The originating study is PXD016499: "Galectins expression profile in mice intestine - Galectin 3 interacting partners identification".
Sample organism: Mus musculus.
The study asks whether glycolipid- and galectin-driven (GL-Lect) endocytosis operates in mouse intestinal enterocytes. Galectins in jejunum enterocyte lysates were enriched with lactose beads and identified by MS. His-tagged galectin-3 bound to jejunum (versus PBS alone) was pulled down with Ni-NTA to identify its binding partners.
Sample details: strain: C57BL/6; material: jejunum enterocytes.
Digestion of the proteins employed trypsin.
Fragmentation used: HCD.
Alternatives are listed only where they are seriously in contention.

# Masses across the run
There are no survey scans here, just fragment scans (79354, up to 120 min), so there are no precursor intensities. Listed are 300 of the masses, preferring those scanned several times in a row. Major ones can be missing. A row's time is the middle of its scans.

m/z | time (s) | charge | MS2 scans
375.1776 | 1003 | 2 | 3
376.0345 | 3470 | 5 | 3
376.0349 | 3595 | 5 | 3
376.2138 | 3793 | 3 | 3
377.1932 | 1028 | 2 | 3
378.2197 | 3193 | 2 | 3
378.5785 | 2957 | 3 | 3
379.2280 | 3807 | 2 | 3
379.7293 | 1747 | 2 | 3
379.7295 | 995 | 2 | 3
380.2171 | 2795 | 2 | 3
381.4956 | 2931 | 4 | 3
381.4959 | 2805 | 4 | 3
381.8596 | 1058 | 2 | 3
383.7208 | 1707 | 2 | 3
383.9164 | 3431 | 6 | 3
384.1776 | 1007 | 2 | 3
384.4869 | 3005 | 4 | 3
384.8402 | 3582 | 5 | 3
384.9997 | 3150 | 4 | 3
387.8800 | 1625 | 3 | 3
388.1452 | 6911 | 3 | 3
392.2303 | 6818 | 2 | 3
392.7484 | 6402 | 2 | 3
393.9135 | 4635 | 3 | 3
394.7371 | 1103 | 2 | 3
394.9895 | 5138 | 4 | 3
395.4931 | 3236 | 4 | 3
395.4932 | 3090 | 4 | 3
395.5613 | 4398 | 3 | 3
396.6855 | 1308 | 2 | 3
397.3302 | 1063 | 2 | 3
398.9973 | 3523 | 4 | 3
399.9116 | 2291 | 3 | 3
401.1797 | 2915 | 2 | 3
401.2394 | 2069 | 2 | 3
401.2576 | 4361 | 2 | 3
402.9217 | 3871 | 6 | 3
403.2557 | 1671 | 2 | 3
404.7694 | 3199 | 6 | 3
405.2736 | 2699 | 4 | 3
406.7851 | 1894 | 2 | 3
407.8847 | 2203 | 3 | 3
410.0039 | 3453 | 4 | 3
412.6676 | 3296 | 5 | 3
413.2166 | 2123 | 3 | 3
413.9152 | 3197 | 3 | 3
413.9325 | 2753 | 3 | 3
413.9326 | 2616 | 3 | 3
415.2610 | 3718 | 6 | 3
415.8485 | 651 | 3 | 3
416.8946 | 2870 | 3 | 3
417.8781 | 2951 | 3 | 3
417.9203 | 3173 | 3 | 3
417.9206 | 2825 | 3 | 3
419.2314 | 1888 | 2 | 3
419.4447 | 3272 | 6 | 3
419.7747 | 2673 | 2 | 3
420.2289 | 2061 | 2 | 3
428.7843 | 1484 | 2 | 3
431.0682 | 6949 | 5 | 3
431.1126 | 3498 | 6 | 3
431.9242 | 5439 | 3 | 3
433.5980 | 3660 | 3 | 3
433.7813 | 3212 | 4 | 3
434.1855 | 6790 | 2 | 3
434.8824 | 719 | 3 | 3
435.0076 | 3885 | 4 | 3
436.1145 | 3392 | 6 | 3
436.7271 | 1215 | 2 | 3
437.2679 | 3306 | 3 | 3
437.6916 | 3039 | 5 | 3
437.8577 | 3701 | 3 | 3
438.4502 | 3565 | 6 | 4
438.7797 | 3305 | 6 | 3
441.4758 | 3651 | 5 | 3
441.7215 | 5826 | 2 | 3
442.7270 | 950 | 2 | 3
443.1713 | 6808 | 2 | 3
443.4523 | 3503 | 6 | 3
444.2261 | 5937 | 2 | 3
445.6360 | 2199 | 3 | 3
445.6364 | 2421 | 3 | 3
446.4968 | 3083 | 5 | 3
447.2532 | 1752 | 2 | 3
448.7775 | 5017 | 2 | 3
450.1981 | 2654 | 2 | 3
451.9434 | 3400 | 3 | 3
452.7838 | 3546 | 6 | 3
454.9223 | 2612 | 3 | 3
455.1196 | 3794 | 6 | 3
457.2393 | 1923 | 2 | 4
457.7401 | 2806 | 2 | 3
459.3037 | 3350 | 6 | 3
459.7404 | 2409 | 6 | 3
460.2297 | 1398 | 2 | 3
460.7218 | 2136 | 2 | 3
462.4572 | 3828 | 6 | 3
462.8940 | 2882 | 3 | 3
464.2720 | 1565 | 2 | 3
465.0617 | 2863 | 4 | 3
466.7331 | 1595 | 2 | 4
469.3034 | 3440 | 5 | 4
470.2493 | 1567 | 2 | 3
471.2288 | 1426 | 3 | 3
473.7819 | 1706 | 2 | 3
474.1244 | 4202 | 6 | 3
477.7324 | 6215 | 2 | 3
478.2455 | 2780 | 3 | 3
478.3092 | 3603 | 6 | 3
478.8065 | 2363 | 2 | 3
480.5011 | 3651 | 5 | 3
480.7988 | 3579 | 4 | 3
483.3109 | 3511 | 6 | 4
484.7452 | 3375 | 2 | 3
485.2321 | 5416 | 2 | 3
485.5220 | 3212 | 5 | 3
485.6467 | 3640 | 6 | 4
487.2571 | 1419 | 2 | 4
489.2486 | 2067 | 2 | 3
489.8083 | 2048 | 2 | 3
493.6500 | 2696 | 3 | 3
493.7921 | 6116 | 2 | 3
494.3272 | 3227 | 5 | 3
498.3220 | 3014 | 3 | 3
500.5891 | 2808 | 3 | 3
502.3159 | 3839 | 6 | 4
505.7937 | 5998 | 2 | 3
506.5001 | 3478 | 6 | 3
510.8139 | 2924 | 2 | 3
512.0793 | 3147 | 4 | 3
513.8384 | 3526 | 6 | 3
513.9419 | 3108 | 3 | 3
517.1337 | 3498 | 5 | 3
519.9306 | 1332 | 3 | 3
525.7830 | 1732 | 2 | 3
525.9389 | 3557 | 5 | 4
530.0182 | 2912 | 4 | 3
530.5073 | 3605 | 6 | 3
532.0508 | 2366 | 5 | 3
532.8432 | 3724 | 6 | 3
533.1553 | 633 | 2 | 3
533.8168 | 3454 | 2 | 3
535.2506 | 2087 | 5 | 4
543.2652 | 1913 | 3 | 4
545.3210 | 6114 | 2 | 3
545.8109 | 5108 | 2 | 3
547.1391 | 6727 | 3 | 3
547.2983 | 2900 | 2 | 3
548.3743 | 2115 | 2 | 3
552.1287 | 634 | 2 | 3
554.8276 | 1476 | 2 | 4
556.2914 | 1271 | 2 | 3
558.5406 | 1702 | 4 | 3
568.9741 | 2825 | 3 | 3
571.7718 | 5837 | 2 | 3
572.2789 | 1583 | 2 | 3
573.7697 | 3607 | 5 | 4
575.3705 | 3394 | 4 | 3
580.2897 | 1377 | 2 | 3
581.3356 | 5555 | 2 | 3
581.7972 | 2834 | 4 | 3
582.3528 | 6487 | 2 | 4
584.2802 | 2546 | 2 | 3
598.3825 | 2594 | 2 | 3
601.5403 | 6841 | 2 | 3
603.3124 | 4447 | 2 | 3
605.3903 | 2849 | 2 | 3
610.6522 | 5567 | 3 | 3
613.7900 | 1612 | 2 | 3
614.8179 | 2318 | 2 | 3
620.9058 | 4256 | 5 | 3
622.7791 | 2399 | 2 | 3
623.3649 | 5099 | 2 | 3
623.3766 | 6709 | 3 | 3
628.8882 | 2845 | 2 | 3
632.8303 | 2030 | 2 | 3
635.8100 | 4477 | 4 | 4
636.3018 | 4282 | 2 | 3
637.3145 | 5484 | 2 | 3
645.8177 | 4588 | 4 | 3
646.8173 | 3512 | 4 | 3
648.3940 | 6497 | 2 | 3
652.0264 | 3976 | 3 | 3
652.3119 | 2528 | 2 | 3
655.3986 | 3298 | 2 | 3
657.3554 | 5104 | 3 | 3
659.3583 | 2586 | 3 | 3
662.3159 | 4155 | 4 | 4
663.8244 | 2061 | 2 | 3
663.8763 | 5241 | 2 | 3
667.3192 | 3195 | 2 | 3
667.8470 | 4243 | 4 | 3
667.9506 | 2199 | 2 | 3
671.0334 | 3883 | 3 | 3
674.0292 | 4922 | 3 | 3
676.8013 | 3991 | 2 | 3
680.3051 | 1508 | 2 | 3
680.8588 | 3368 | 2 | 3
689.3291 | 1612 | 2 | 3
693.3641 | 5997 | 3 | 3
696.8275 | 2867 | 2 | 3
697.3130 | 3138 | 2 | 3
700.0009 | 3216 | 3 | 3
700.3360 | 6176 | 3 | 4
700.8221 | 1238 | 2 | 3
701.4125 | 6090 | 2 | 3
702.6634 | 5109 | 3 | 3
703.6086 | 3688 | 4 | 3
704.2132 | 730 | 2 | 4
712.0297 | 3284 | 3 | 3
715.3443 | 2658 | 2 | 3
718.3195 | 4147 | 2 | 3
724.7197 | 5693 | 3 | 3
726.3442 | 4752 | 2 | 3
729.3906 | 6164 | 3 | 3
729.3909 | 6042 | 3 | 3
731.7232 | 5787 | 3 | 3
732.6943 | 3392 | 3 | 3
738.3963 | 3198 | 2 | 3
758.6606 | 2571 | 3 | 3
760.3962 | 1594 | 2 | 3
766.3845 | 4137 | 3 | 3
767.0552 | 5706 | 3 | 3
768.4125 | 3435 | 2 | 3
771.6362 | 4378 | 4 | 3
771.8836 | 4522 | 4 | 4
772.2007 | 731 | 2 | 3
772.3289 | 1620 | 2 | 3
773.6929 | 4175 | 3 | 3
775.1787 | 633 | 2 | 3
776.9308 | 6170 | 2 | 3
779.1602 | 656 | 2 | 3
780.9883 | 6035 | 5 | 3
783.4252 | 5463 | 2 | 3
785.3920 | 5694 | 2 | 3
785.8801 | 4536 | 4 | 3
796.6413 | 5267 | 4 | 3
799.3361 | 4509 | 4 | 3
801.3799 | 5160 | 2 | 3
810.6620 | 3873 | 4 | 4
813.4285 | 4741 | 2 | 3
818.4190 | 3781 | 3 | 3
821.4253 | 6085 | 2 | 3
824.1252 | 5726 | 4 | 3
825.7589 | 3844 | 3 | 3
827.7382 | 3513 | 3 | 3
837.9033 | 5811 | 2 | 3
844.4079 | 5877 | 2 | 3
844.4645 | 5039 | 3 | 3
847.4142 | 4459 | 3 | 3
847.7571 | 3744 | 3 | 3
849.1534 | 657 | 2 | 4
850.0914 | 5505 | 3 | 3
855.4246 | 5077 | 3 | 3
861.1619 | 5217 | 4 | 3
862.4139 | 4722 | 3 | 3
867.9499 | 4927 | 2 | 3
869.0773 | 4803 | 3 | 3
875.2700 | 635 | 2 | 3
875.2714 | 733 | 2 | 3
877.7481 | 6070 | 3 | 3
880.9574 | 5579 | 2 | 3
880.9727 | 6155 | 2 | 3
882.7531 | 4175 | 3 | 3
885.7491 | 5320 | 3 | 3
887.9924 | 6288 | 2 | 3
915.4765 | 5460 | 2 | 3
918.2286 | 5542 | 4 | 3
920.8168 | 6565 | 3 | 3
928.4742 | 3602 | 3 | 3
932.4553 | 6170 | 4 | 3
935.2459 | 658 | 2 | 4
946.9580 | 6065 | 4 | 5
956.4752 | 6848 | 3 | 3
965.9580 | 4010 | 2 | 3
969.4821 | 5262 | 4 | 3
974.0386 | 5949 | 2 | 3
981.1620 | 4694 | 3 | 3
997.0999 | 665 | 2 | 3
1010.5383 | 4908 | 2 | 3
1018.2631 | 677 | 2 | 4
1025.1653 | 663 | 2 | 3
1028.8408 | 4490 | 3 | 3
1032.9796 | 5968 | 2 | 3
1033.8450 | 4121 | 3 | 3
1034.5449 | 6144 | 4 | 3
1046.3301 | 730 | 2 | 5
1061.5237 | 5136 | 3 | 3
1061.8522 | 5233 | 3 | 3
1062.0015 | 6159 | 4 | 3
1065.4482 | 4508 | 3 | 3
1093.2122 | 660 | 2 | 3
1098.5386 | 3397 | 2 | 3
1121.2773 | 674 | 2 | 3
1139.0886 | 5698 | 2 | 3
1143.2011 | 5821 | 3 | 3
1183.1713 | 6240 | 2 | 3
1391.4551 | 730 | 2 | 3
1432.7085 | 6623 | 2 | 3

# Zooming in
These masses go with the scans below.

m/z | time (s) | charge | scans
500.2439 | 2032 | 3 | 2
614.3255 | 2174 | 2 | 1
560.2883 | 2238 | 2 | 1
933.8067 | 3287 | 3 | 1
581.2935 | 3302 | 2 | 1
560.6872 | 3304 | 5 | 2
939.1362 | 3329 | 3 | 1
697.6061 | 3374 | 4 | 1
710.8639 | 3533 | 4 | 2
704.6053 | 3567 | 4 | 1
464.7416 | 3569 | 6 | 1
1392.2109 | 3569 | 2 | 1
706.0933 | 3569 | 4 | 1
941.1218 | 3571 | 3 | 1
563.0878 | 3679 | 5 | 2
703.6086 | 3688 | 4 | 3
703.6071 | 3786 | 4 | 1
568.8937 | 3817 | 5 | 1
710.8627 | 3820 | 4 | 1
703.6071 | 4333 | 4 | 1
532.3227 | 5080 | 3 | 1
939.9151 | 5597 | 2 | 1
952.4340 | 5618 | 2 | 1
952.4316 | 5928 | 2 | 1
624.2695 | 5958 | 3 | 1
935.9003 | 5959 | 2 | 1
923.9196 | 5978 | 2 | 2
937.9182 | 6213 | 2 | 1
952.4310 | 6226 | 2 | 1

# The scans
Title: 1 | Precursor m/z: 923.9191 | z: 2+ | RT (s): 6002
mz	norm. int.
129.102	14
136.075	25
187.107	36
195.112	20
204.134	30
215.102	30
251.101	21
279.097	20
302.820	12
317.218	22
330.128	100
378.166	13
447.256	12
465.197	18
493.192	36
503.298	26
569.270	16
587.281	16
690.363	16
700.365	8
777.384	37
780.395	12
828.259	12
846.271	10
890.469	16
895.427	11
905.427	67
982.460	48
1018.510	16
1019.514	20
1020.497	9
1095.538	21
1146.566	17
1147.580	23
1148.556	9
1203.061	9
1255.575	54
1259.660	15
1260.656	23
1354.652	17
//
Likeliest peptide: DVDYVC[Carbamidomethyl]ISDNYWLGK [near certain]
Fragment matches:
- 330.128: b3
- 1255.575: y10
- 982.460: y8
- 187.107: a2
- 493.192: b4
- 215.102: b2
- 204.134: y2
- 503.298: y4
- 136.075: imm(Y)
- 317.218: y3
- 1095.538: y9
- 251.101: internal DY-CO
- 279.097: internal DY
- 465.197: a4
- 1354.652: y11
- 129.102: y1-H2O
- 378.166: internal VDY
- 780.395: y6
- 895.427: y7

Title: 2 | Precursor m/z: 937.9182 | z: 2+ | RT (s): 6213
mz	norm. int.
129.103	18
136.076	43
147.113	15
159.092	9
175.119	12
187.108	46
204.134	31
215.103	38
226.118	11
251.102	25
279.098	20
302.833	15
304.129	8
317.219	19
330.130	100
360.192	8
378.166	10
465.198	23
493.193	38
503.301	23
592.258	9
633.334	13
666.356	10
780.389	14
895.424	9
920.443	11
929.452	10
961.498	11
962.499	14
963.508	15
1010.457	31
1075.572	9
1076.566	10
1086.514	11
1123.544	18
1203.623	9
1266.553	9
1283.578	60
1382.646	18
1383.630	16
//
Compared with scan 1, this peptide measures about 28.00 Da heavier. The peaks in common include scan 1's b2, b3, b4, y2, y3, y4 and y7. Shifted by that mass: scan 1's y8 to 1010.457, y9 to 1123.544, y10 to 1283.578, y11 to 1382.646.
Likeliest peptide: DVDYVC[Carbamidomethyl]IS[Formyl]DNYWLGK [very likely]
Fragment matches:
- 330.130: b3
- 1283.578: y10
- 187.108: a2
- 136.076: imm(Y)
- 493.193: b4
- 215.103: b2
- 204.134: y2
- 1010.457: y8
- 251.102: internal DY-CO
- 503.301: y4
- 465.198: a4
- 279.098: internal DY
- 317.219: y3
- 1123.544: y9
- 129.103: y1-H2O
- 1382.646: y11
- 147.113: y1
- 666.356: y5
- 378.166: internal VDY
- 1266.553: y10-NH3
- 592.258: b5
- 159.092: imm(W)
- 895.424: y7

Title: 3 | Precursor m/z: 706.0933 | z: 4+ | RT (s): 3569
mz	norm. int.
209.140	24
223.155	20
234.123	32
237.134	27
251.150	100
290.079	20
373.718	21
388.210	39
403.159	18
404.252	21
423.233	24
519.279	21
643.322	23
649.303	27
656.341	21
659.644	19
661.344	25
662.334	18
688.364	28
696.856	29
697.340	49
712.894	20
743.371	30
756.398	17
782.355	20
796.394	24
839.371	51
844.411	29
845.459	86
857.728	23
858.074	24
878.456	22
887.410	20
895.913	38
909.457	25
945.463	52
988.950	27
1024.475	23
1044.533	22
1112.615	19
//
Likeliest peptide: LHHVSSLAWLDEHTLVTTSHDASVK with a calcium ion in place of two protons (+37.947 Da) (unlocalised) [very likely]
Fragment matches:
- 251.150: b2
- 845.459: b8
- 945.463: y9
- 839.371: y15++
- 388.210: b3
- 895.913: y16++
- 743.371: y7
- 844.411: y8
- 988.950: y17++
- 237.134: internal HV
- 661.344: b6
- 423.233: b8++
- 209.140: internal HV-CO
- 643.322: b6-H2O
- 857.728: y23+++
- 1024.475: y18++
- 1044.533: y10
- 404.252: y4
- 656.341: y6
- 519.279: y5
- 887.410: y16-NH3++
- 223.155: a2
- 782.355: b13++
- 659.644: y17+++

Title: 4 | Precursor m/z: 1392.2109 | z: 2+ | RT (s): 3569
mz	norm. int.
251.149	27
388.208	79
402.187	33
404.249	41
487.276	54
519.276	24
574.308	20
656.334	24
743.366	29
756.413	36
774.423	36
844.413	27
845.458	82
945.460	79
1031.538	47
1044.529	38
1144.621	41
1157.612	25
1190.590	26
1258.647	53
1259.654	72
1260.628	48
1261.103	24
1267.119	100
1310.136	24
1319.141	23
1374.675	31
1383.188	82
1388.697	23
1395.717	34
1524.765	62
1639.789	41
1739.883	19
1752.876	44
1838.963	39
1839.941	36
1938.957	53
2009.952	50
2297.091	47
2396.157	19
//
Compared with scan 3, this peptide measures about 37.94 Da lighter. The peaks in common include that scan's b8, y4, y5, y6, y7, y8, y9 and y10.
Likeliest peptide: LHHVSSLAWLDEHTLVTTSHDASVK [near certain]
Fragment matches:
- 1383.188: parent-H2O++
- 845.458: b8
- 388.208: b3
- 945.460: y9
- 1259.654: b11
- 1524.765: y14
- 487.276: b4
- 1938.957: y17
- 1031.538: b9
- 1752.876: y16
- 1639.789: y15
- 404.249: y4
- 1144.621: b10
- 1838.963: b16
- 1044.529: y10
- 774.423: b7
- 756.413: b7-H2O
- 1395.717: y13
- 743.366: y7
- 251.149: b2
- 844.413: y8
- 1190.590: b21++
- 1157.612: y11
- 656.334: y6
- 519.276: y5
- 1310.136: b24-H2O++
- 1319.141: b24++
- 1388.697: b12
- 574.308: b5
- 1739.883: b15

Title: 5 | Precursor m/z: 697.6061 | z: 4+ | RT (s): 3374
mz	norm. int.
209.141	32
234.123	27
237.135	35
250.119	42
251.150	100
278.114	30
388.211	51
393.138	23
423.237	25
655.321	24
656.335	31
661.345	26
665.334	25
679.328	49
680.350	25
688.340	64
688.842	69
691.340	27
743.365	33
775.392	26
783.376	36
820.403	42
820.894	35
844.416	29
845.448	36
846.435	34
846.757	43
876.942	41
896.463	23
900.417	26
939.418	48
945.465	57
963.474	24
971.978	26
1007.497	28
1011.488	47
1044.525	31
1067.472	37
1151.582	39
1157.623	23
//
Compared with scan 4, the neutral mass is about 3.99 Da heavier. The peaks in common include that scan's b3, b8, y6, y7, y8, y9, y10 and y11.
Likeliest peptide: LHHVSSLAW[Trp->Kynurenin]LDEHTLVTTSHDASVK [very likely]
Fragment matches:
- 251.150: b2
- 945.465: y9
- 388.211: b3
- 820.403: y15++
- 876.942: y16++
- 845.448: b8
- 237.135: internal HV
- 846.435: y23+++
- 743.365: y7
- 209.141: internal HV-CO
- 656.335: y6
- 1044.525: y10
- 844.416: y8
- 1007.497: y18++
- 971.978: y17++
- 661.345: b6
- 423.237: b8++
- 963.474: y17-NH3++
- 1157.623: y11

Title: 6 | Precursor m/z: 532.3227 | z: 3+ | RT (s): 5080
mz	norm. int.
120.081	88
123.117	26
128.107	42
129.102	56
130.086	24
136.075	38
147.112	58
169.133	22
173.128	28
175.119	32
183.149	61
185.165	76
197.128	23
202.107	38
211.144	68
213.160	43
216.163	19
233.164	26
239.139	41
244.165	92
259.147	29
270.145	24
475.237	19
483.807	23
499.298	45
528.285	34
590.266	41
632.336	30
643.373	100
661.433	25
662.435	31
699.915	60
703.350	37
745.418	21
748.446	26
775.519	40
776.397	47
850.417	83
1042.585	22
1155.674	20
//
Likeliest peptide: VPLWVRPGSLVFPK [very likely]
Fragment matches:
- 643.373: y11++
- 244.165: y2
- 120.081: imm(F)
- 699.915: y12++
- 147.112: y1
- 129.102: y1-H2O
- 499.298: y13+++
- 748.446: y13++
- 130.086: y1-NH3
- 197.128: b2
- 169.133: a2
Likely also present: VLFIDNWR/2 at m/z 531.79, with y1 175.119, b2 213.160, y3 475.237, y4 590.266, y5 703.350, y6 850.417

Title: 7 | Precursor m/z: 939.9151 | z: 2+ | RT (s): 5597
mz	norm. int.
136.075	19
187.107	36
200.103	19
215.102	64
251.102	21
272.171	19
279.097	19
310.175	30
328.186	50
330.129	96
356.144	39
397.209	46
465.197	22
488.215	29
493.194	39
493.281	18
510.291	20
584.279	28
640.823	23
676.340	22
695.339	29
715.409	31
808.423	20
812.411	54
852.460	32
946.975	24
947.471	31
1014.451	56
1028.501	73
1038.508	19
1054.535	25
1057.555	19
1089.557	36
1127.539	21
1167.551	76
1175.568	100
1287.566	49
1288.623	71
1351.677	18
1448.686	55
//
Likeliest peptide: DVDYVC[Carbamidomethyl]ISDNYW[Dioxidation]LGK [long shot]
Fragment matches:
- 330.129: b3
- 215.102: b2
- 1014.451: y8
- 1287.566: y10
- 493.194: b4
- 187.107: a2
- 465.197: a4
- 1127.539: y9
- 136.075: imm(Y)

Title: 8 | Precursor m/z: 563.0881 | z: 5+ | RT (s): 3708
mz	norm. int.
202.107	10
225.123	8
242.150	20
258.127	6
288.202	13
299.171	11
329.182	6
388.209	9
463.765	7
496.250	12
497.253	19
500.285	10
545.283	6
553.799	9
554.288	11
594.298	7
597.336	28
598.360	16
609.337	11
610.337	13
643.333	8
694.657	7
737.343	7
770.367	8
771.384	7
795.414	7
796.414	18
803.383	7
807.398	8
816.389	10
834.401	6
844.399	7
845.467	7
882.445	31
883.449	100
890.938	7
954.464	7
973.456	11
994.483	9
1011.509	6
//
Likeliest peptide: LHHVSSLAWLDEHTLVTTS[Formyl]HDASVK [long shot] / LHHVSSLAWLDEHTLVTTSHDAS[Formyl]VK [long shot]
The fragments leave the site open.
Fragment matches (first sequence):
- 973.456: y9
- 388.209: b3
- 643.333: b6-H2O
- 594.298: y16+++
- 890.938: y16++
- 845.467: b8
- 803.383: b21+++
- 834.401: y15++

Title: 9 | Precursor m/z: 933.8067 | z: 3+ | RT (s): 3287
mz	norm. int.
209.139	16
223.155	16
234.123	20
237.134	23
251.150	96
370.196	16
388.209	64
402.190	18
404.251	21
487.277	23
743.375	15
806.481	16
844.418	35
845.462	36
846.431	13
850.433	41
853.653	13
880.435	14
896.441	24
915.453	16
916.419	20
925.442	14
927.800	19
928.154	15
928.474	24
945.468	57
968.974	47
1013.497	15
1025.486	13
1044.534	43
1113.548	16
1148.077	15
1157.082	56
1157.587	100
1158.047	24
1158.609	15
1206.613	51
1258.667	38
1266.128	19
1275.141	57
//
Compared with scan 4, the neutral mass is about 15.99 Da heavier. The peaks in common include scan 4's b3, b4, b8, y4, y7, y8, y9 and y10.
Likeliest peptide: LHHVSSLAW[Oxidation]LDEHTLVTTSHDASVK [likely]
Fragment matches:
- 1157.587: y21++ iso1
- 251.150: b2
- 388.209: b3
- 945.468: y9
- 1275.141: y23++
- 1157.082: y21++
- 1206.613: y22++
- 968.974: y17-H2O++
- 1044.534: y10
- 1258.667: y12
- 845.462: b8
- 844.418: y8
- 237.134: internal HV
- 487.277: b4
- 404.251: y4
- 927.800: parent-H2O+++
- 1266.128: y23-H2O++
- 370.196: b3-H2O
- 1113.548: y20++
- 209.139: internal HV-CO
- 223.155: a2
- 1148.077: y21-H2O++
- 743.375: y7
- 1013.497: y18++

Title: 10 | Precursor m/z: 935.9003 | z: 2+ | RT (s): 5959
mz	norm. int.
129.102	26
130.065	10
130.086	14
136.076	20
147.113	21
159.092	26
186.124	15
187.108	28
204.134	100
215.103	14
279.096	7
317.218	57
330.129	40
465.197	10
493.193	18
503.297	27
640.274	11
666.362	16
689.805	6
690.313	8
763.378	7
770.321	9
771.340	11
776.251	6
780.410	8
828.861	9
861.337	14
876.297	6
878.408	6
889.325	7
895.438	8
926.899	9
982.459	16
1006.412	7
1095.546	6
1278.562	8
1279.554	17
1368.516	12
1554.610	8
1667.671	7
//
Likeliest peptide: no peptide assigned

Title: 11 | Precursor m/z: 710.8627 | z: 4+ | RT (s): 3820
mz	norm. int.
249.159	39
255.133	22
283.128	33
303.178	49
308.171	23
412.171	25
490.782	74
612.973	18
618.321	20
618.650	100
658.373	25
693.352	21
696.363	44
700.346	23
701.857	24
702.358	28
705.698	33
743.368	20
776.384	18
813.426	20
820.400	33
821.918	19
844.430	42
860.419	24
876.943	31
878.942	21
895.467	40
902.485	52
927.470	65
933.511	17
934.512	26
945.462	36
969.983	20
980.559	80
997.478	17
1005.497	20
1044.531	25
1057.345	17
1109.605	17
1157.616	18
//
Likeliest peptide: LH[Carbamidomethyl]HVSSLAWLDEHTLVTTSHDASVK [long shot] / [Carbamidomethyl]-LHHVSSLAWLDEHTLVTTSHDASVK [long shot]
The fragments leave the site open.
Fragment matches (first sequence):
- 902.485: b8
- 945.462: y9
- 820.400: y15++
- 876.943: y16++
- 1044.531: y10
- 308.171: b2
- 700.346: b6-H2O
- 969.983: y17++
- 1005.497: y18++
- 743.368: y7
- 1157.616: y11

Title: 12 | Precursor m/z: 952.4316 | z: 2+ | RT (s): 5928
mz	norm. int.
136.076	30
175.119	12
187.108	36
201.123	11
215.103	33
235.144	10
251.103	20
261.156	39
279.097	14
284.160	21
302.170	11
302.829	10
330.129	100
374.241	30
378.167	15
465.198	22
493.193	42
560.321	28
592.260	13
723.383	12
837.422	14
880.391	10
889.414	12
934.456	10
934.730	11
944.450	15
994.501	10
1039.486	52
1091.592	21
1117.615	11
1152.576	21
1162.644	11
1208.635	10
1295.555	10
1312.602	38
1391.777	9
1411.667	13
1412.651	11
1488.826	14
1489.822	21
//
Likeliest peptide: no confident match

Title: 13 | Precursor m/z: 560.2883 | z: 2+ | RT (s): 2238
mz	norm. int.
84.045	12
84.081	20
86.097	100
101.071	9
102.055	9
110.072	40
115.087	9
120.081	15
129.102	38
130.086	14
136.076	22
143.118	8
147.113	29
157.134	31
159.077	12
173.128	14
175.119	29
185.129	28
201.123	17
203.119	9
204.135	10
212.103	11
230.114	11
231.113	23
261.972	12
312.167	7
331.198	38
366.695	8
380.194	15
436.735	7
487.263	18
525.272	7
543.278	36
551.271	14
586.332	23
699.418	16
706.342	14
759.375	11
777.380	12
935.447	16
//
Likeliest peptide: LASAAYPDPSK [near certain]
Fragment matches:
- 86.097: imm(L/I)
- 129.102: y1-H2O
- 331.198: y3
- 543.278: y5
- 157.134: a2
- 147.113: y1
- 185.129: b2
- 136.076: imm(Y)
- 84.081: imm(K-NH3)
- 935.447: y9
- 130.086: y1-NH3
- 706.342: y6
- 777.380: y7
- 159.077: internal AS
- 212.103: internal ASA-H2O
- 230.114: internal ASA
- 525.272: y5-H2O

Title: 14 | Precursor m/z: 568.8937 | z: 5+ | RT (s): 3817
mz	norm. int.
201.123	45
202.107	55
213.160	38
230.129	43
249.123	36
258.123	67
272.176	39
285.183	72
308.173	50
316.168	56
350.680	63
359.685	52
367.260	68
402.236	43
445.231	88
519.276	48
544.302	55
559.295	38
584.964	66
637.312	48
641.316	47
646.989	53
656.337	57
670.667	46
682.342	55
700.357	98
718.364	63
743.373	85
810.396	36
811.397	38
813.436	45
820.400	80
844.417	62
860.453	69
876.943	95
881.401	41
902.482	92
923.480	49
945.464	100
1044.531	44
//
Against scan 4, the neutral mass is about 57.02 Da heavier. Recurring here: scan 4's y5, y6, y7, y8, y9 and y10. Shifted by that mass: scan 4's b2 to 308.173, b3 to 445.231, b4 to 544.302, b8 to 902.482.
Likeliest peptide: [Carbamidomethyl]-LHHVSSLAWLDEHTLVTTSHDASVK [likely]
Fragment matches:
- 945.464: y9
- 700.357: b6-H2O
- 876.943: y16++
- 902.482: b8
- 445.231: b3
- 743.373: y7
- 820.400: y15++
- 258.123: internal AW
- 584.964: y16+++
- 718.364: b6
- 350.680: b6-H2O++
- 844.417: y8
- 656.337: y6
- 316.168: b5++
- 544.302: b4
- 646.989: y17+++
- 359.685: b6++
- 308.173: b2
- 519.276: y5
- 670.667: y18+++
- 813.436: b7-H2O
- 201.123: internal SL
- 1044.531: y10
- 230.129: internal AW-CO
- 213.160: internal LV
- 811.397: y15-H2O++

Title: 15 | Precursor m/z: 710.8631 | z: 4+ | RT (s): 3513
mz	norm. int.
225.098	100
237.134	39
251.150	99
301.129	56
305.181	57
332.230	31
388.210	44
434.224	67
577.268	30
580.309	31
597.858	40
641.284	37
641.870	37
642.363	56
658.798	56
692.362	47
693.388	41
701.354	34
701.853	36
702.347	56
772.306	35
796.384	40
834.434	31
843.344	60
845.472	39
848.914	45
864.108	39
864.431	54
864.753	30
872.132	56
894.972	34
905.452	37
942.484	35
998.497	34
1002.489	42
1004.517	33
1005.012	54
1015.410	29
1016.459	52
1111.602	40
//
Likeliest peptide: LHHVSSLAWLDEHTLVTTSH[Carbamidomethyl]DASVK [long shot] / LHHVSSLAWLDEHTLVTTSHD[Carbamidomethyl]ASVK [long shot]
The fragments leave the site open.
Fragment matches (first sequence):
- 251.150: b2
- 848.914: y15++
- 388.210: b3
- 1002.489: y9
- 845.472: b8
- 864.108: y23+++
- 905.452: y16++
- 998.497: y17++

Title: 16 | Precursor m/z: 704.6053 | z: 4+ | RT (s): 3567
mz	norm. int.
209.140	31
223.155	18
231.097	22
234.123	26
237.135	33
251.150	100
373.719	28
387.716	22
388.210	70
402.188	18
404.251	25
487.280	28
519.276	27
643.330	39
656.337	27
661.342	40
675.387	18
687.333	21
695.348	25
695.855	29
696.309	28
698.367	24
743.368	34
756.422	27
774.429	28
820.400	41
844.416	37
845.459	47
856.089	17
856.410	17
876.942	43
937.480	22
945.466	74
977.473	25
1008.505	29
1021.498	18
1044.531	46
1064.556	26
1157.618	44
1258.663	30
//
Relative to scan 4, this peptide measures about 31.98 Da heavier. The peaks in common include that scan's y4, y5, y6, y7, y8, y9, y10 and y11.
Likeliest peptide: LHHVSSLAW[Dioxidation]LDEHTLVTTSHDASVK [very likely]
Fragment matches:
- 251.150: b2
- 945.466: y9
- 388.210: b3
- 845.459: b8
- 1044.531: y10
- 1157.618: y11
- 876.942: y16++
- 820.400: y15++
- 661.342: b6
- 643.330: b6-H2O
- 844.416: y8
- 743.368: y7
- 237.135: internal HV
- 209.140: internal HV-CO
- 1258.663: y12
- 487.280: b4
- 774.429: b7
- 656.337: y6
- 519.276: y5
- 756.422: b7-H2O
- 404.251: y4
- 698.367: y13++
- 387.716: b7++
- 223.155: a2
- 1021.498: y18++

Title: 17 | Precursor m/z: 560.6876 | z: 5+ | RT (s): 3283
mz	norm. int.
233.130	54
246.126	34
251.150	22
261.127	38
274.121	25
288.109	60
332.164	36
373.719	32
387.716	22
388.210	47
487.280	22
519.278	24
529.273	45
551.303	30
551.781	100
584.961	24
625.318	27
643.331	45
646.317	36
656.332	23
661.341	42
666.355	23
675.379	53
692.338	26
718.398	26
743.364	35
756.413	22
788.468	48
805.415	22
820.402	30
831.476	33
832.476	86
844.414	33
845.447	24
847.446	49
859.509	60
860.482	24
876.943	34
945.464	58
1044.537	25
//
Relative to scan 4, this peptide measures about 15.99 Da heavier. Recurring here: scan 4's b3, b4, y5, y6, y7, y8, y9 and y10.
Likeliest peptide: LHHVSSLAW[Oxidation]LDEHTLVTTSHDASVK [likely]
Fragment matches:
- 945.464: y9
- 388.210: b3
- 643.331: b6-H2O
- 661.341: b6
- 743.364: y7
- 876.943: y16++
- 844.414: y8
- 820.402: y15++
- 1044.537: y10
- 584.961: y16+++
- 519.278: y5
- 656.332: y6
- 387.716: b7++
- 251.150: b2
- 487.280: b4
- 756.413: b7-H2O

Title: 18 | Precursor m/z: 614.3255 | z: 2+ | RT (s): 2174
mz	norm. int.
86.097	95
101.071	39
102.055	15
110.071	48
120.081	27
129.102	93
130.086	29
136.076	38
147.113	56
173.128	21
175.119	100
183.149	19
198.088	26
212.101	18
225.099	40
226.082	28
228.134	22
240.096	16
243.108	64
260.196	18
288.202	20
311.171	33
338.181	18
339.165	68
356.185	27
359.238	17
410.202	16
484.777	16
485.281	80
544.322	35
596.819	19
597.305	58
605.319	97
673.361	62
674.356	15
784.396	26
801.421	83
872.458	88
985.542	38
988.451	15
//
Likeliest peptide: QNLAQENAALR [near certain]
Fragment matches:
- 175.119: y1
- 605.319: parent-H2O++
- 86.097: imm(L/I)
- 872.458: y8
- 801.421: y7
- 339.165: b3-NH3
- 243.108: b2
- 673.361: y6
- 225.099: b2-H2O
- 101.071: a1
- 985.542: y9
- 544.322: y5
- 226.082: b2-NH3
- 784.396: y7-NH3
- 228.134: internal NL
- 288.202: y2
- 338.181: b3-H2O
- 359.238: y3
- 410.202: b4-NH3
- 102.055: imm(E)

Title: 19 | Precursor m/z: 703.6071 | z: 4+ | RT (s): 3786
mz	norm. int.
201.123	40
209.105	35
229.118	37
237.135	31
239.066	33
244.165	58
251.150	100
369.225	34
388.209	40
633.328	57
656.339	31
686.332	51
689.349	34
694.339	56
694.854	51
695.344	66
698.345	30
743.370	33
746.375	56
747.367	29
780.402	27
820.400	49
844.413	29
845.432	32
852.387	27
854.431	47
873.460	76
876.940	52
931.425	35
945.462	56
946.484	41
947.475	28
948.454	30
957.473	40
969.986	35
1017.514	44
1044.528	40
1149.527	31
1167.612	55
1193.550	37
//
Likeliest peptide: LHHVSS[Formyl]LAWLDEHTLVTTSHDASVK [long shot] / LHHVS[Formyl]SLAWLDEHTLVTTSHDASVK [long shot]
The fragments leave the site open.
Fragment matches (first sequence):
- 251.150: b2
- 873.460: b8
- 945.462: y9
- 876.940: y16++
- 820.400: y15++
- 854.431: y23+++
- 388.209: b3
- 1044.528: y10
- 969.986: y17++
- 689.349: b6
- 743.370: y7
- 656.339: y6
- 844.413: y8

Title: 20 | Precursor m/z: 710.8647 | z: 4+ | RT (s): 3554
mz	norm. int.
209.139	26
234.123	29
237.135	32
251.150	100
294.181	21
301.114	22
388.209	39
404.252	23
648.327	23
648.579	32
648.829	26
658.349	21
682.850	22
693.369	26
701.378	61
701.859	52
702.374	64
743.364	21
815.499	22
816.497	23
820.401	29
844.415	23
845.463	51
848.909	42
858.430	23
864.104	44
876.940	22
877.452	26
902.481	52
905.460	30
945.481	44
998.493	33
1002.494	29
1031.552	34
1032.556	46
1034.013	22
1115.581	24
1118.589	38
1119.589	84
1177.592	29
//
Likeliest peptide: LHHVSSLAWLDEH[Carbamidomethyl]TLVTTSHDASVK [long shot] / LHHVSSLAWLD[Carbamidomethyl]EHTLVTTSHDASVK [long shot] / LHHVSSLAWLDE[Carbamidomethyl]HTLVTTSHDASVK [long shot]
The fragments leave the site open.
Fragment matches (first sequence):
- 251.150: b2
- 845.463: b8
- 864.104: y23+++
- 945.481: y9
- 848.909: y15++
- 388.209: b3
- 1031.552: b9
- 998.493: y17++
- 648.579: y23++++ iso1
- 905.460: y16++
- 1177.592: y21++
- 648.829: y23++++ iso2
- 844.415: y8
- 404.252: y4
- 648.327: y23++++
- 1034.013: y18++
- 743.364: y7

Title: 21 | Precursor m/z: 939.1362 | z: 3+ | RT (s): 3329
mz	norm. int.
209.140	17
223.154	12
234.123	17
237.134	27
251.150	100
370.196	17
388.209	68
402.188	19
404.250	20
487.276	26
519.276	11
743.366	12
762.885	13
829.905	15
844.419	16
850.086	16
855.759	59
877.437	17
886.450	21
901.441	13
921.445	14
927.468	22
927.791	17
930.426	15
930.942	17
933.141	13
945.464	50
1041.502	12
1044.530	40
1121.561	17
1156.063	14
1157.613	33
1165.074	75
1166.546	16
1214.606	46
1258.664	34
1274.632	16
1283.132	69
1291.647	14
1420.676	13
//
Same neutral mass as scan 16, in a different charge state, but 4 min earlier. Shared peaks include scan 16's y4, y5, y7, y8, y9, y10, y11 and y12.
Likeliest peptide: LHHVSSLAW[Dioxidation]LDEHTLVTTSHDASVK [likely]
Fragment matches:
- 251.150: b2
- 1165.074: y21++
- 1283.132: y23++
- 388.209: b3
- 855.759: y23+++
- 945.464: y9
- 1214.606: y22++
- 1044.530: y10
- 1258.664: y12
- 1157.613: y11
- 237.134: internal HV
- 487.276: b4
- 886.450: b15++
- 404.250: y4
- 1121.561: y20++
- 370.196: b3-H2O
- 877.437: b15-H2O++
- 209.140: internal HV-CO
- 844.419: y8
- 1274.632: y23-NH3++
- 829.905: b14++
- 1156.063: y21-H2O++
- 1291.647: b11
- 901.441: y24+++
- 933.141: parent-H2O+++
- 1420.676: b12
- 762.885: y14++
- 223.154: a2
- 743.366: y7
- 519.276: y5

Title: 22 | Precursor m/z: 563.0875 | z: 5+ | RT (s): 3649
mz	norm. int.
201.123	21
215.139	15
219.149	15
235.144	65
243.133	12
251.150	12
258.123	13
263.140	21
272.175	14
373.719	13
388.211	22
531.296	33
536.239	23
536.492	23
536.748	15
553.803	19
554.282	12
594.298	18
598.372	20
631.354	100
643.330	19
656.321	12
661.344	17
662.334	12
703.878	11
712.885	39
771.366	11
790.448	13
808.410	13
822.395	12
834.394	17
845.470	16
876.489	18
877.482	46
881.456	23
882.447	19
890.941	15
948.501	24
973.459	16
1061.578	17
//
Likeliest peptide: LHHVSSLAWLDEHTLVTTSHDAS[Formyl]VK [long shot] / LHHVSSLAWLDEHTLVTTS[Formyl]HDASVK [long shot]
The fragments leave the site open.
Fragment matches (first sequence):
- 388.211: b3
- 643.330: b6-H2O
- 594.298: y16+++
- 834.394: y15++
- 661.344: b6
- 973.459: y9
- 845.470: b8
- 890.941: y16++
- 251.150: b2
- 656.321: y17+++
- 771.366: y7

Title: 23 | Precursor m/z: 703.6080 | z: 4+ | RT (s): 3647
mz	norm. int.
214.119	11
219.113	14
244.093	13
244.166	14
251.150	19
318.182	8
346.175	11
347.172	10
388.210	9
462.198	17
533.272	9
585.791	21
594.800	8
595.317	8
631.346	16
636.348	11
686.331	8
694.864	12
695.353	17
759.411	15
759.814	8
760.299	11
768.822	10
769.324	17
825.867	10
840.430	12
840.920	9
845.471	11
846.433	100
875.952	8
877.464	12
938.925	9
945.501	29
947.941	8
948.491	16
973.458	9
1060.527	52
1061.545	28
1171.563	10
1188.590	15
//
Likeliest peptide: LHHVSSLAWLDEHTLVTTSHDAS[Formyl]VK [long shot] / LHHVSSLAWLDEHTLVTTS[Formyl]HDASVK [long shot]
The fragments leave the site open.
Fragment matches (first sequence):
- 251.150: b2
- 845.471: b8
- 973.458: y9
- 388.210: b3

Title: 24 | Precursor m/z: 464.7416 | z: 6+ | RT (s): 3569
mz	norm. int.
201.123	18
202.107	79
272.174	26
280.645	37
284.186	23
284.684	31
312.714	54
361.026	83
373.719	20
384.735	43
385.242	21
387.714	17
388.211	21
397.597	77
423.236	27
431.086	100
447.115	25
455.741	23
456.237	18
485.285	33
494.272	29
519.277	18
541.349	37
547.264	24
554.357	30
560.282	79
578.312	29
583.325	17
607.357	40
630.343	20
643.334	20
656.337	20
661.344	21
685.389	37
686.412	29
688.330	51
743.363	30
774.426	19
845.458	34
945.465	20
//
The same neutral mass as scan 4, at another charge and at about the same time. The peaks in common include scan 4's b3, b7, b8, y5, y6, y7 and y9.
Likeliest peptide: LHHVSSLAWLDEHTLVTTSHDASVK [very likely]
Fragment matches:
- 845.458: b8
- 743.363: y7
- 423.236: b8++
- 547.264: y15+++
- 661.344: b6
- 388.211: b3
- 656.337: y6
- 945.465: y9
- 643.334: b6-H2O
- 774.426: b7
- 519.277: y5
- 387.714: b7++

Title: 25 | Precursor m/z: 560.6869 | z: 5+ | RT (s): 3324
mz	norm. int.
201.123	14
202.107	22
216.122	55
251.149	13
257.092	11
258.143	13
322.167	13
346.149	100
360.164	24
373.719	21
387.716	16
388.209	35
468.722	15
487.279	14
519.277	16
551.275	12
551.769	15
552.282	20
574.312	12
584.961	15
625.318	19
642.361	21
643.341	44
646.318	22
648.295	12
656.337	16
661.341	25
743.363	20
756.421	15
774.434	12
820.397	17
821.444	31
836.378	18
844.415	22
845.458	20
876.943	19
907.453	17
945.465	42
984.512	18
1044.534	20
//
Compared with scan 4, the neutral mass is about 15.99 Da heavier. Shared peaks include scan 4's b7, b8, y5, y6, y7, y8, y9 and y10.
Likeliest peptide: LHHVSSLAW[Oxidation]LDEHTLVTTSHDASVK [very likely]
Fragment matches:
- 643.341: b6-H2O
- 945.465: y9
- 388.209: b3
- 661.341: b6
- 844.415: y8
- 743.363: y7
- 1044.534: y10
- 845.458: b8
- 876.943: y16++
- 820.397: y15++
- 519.277: y5
- 656.337: y6
- 387.716: b7++
- 584.961: y16+++
- 756.421: b7-H2O
- 487.279: b4
- 201.123: internal SL
- 251.149: b2
- 322.167: b6-H2O++
- 258.143: internal ASV
- 774.434: b7
- 574.312: b5

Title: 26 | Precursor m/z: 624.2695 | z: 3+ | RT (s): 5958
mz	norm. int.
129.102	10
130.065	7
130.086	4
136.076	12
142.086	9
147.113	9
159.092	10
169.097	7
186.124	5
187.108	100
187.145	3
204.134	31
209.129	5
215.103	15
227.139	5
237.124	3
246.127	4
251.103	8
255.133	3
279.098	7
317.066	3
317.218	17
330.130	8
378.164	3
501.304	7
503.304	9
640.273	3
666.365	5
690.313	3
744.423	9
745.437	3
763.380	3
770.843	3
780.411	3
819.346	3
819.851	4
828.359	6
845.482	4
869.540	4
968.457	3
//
Against scan 1, this peptide measures about 23.96 Da heavier. Shared peaks include that scan's b2, b3, y2, y3 and y6.
Likeliest peptide: DVDYVC[Carbamidomethyl]ISDNYWLGK, carrying an aluminium ion in place of three protons (+23.958 Da) at an undetermined site [very likely]
Fragment matches:
- 187.108: a2
- 204.134: y2
- 317.218: y3
- 215.103: b2
- 136.076: imm(Y)
- 159.092: imm(W)
- 129.102: y1-H2O
- 147.113: y1
- 330.130: b3
- 251.103: internal DY-CO
- 279.098: internal DY
- 186.124: y2-H2O
- 666.365: y5
- 130.086: y1-NH3
- 819.851: y13-H2O++
- 640.273: y10++
- 780.411: y6
- 378.164: internal VDY
- 763.380: y6-NH3

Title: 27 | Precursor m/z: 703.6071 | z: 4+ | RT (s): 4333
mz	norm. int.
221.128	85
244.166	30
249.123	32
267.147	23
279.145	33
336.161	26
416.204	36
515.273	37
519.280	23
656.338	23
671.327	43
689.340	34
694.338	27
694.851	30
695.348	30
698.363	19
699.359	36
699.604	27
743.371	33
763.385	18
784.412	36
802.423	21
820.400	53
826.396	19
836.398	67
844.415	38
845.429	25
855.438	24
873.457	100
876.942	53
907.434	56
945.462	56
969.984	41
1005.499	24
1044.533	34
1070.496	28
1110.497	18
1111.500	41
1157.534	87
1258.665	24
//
Relative to scan 4, this peptide measures about 27.99 Da heavier. Shared peaks include scan 4's y5, y6, y7, y8, y9 and y10. Shifted by that mass: scan 4's b2 to 279.145, b3 to 416.204, b4 to 515.273, b7 to 802.423, b8 to 873.457.
Likeliest peptide: [Formyl]-LHHVSSLAWLDEHTLVTTSHDASVK [very likely]
Fragment matches:
- 873.457: b8
- 945.462: y9
- 876.942: y16++
- 820.400: y15++
- 671.327: b6-H2O
- 969.984: y17++
- 844.415: y8
- 515.273: b4
- 784.412: b7-H2O
- 416.204: b3
- 699.359: parent-NH3++++
- 1044.533: y10
- 689.340: b6
- 279.145: b2
- 743.371: y7
- 699.604: parent-NH3++++ iso1
- 1005.499: y18++
- 1258.665: y12
- 855.438: b8-H2O
- 519.280: y5
- 656.338: y6
- 802.423: b7
- 698.363: y13++

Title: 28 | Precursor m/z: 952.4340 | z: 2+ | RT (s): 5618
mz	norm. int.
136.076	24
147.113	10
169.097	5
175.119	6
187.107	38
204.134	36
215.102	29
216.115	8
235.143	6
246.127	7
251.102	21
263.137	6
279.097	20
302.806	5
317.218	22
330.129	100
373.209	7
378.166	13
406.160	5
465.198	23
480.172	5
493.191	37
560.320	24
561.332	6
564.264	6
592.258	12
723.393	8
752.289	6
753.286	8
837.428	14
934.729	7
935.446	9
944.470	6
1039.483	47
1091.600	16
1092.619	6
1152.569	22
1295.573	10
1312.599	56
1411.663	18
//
Likeliest peptide: unknown

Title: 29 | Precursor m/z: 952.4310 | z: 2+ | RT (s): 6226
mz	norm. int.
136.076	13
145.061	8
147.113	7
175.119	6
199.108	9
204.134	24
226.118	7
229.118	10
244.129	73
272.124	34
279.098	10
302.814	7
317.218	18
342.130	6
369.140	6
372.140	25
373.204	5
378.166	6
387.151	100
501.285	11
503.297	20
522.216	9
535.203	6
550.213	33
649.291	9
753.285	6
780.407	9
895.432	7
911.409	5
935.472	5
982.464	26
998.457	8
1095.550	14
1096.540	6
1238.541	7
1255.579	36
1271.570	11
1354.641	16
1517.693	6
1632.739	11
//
Likeliest peptide: [Carbamidomethyl]-DVDYVC[Carbamidomethyl]ISDNYWLGK [toss-up] / D[Carbamidomethyl]VDYVC[Carbamidomethyl]ISDNYWLGK [long shot]
The fragments leave the site open.
Fragment matches (first sequence):
- 387.151: b3
- 244.129: a2
- 1255.579: y10
- 272.124: b2
- 550.213: b4
- 982.464: y8
- 204.134: y2
- 503.297: y4
- 317.218: y3
- 1354.641: y11
- 1095.550: y9
- 136.076: imm(Y)
- 1632.739: y13
- 279.098: internal DY
- 780.407: y6
- 522.216: a4
- 145.061: a1
- 895.432: y7
- 1238.541: y10-NH3
- 147.113: y1
- 369.140: b3-H2O
- 378.166: internal VDY

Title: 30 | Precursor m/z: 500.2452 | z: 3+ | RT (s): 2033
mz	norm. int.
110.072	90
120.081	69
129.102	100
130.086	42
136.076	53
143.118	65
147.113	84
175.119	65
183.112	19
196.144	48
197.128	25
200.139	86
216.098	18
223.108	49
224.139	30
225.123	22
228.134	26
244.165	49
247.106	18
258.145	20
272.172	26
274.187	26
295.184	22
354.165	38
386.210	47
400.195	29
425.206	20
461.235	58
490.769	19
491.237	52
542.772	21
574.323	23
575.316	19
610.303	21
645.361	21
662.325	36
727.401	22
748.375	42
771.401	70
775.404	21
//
Likeliest peptide: TNAQHLDHIM[Oxidation]FR [very likely]
Fragment matches:
- 110.072: imm(H)
- 120.081: imm(F)
- 175.119: y1
- 542.772: y8++
- 216.098: b2

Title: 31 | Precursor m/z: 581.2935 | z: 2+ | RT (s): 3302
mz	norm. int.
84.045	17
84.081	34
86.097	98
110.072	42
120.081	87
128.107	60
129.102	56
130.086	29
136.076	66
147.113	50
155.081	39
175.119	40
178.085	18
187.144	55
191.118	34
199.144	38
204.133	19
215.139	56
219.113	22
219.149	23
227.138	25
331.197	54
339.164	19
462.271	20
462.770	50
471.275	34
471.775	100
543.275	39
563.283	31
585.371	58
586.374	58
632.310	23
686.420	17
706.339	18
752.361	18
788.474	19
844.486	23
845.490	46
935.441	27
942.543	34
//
Compared with scan 13, the neutral mass is about 42.01 Da heavier. Recurring here: that scan's y1, y3, y5, y6 and y9. Moved by the same mass: scan 13's b2 to 227.138.
Likeliest peptide: [Acetyl]-LASAAYPDPSK [likely]
Fragment matches:
- 86.097: imm(L/I)
- 136.076: imm(Y)
- 128.107: a1
- 129.102: y1-H2O
- 331.197: y3
- 147.113: y1
- 543.275: y5
- 199.144: a2
- 84.081: imm(K-NH3)
- 130.086: y1-NH3
- 935.441: y9
- 227.138: b2
- 706.339: y6

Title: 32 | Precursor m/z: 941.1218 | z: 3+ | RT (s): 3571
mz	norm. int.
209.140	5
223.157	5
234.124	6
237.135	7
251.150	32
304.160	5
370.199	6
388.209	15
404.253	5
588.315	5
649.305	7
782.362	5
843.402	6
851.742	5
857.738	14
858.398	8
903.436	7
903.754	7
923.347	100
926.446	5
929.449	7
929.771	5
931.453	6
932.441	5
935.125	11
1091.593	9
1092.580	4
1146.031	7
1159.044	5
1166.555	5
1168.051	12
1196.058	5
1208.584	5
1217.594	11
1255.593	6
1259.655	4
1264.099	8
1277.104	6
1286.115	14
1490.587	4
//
Likeliest peptide: LHHVSSLAWLDEHTLVTTSHDASVK with a calcium ion in place of two protons (+37.947 Da); the site is not settled [toss-up]
Fragment matches:
- 251.150: b2
- 388.209: b3
- 1286.115: y23++
- 1168.051: y21++
- 935.125: parent-H2O+++
- 1217.594: y22++
- 903.436: y24+++
- 649.305: b11++
- 370.199: b3-H2O
- 1277.104: y23-H2O++
- 404.253: y4
- 223.157: a2
- 1159.044: y21-H2O++
- 1208.584: y22-H2O++
- 782.362: b13++

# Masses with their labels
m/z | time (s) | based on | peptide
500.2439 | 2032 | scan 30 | TNAQHLDHIM[Oxidation]FR
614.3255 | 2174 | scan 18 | QNLAQENAALR
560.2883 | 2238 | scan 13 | LASAAYPDPSK
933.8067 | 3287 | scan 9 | LHHVSSLAW[Oxidation]LDEHTLVTTSHDASVK (uncertain)
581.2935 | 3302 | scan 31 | [Acetyl]-LASAAYPDPSK (uncertain)
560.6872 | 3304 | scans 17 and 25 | LHHVSSLAW[Oxidation]LDEHTLVTTSHDASVK
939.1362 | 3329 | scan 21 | LHHVSSLAW[Dioxidation]LDEHTLVTTSHDASVK (uncertain)
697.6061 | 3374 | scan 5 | LHHVSSLAW[Trp->Kynurenin]LDEHTLVTTSHDASVK
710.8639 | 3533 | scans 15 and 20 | LHHVSSLAWLDEHTLVTTSH[Carbamidomethyl]DASVK (only a guess)
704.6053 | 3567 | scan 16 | LHHVSSLAW[Dioxidation]LDEHTLVTTSHDASVK
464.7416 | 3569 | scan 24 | LHHVSSLAWLDEHTLVTTSHDASVK
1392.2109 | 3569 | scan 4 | LHHVSSLAWLDEHTLVTTSHDASVK
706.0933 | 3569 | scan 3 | LHHVSSLAWLDEHTLVTTSHDASVK + a calcium ion in place of two protons (+37.947 Da) (site open)
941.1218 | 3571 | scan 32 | LHHVSSLAWLDEHTLVTTSHDASVK plus a calcium ion in place of two protons (+37.947 Da), site not determined (only a guess)
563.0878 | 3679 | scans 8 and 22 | LHHVSSLAWLDEHTLVTTSHDAS[Formyl]VK (only a guess)
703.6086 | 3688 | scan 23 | LHHVSSLAWLDEHTLVTTSHDAS[Formyl]VK (only a guess)
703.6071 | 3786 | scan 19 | LHHVSS[Formyl]LAWLDEHTLVTTSHDASVK (only a guess)
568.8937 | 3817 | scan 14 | [Carbamidomethyl]-LHHVSSLAWLDEHTLVTTSHDASVK (uncertain)
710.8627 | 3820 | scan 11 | LH[Carbamidomethyl]HVSSLAWLDEHTLVTTSHDASVK (only a guess)
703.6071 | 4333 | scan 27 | [Formyl]-LHHVSSLAWLDEHTLVTTSHDASVK
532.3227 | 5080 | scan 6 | VPLWVRPGSLVFPK
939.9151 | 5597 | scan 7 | DVDYVC[Carbamidomethyl]ISDNYW[Dioxidation]LGK (only a guess)
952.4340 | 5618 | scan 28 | unassigned
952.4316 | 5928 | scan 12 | unassigned
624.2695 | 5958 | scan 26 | DVDYVC[Carbamidomethyl]ISDNYWLGK with an aluminium ion in place of three protons (+23.958 Da) (unlocalised)
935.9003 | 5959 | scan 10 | unassigned
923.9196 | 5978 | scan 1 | DVDYVC[Carbamidomethyl]ISDNYWLGK
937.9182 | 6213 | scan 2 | DVDYVC[Carbamidomethyl]IS[Formyl]DNYWLGK
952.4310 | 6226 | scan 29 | [Carbamidomethyl]-DVDYVC[Carbamidomethyl]ISDNYWLGK (only a guess)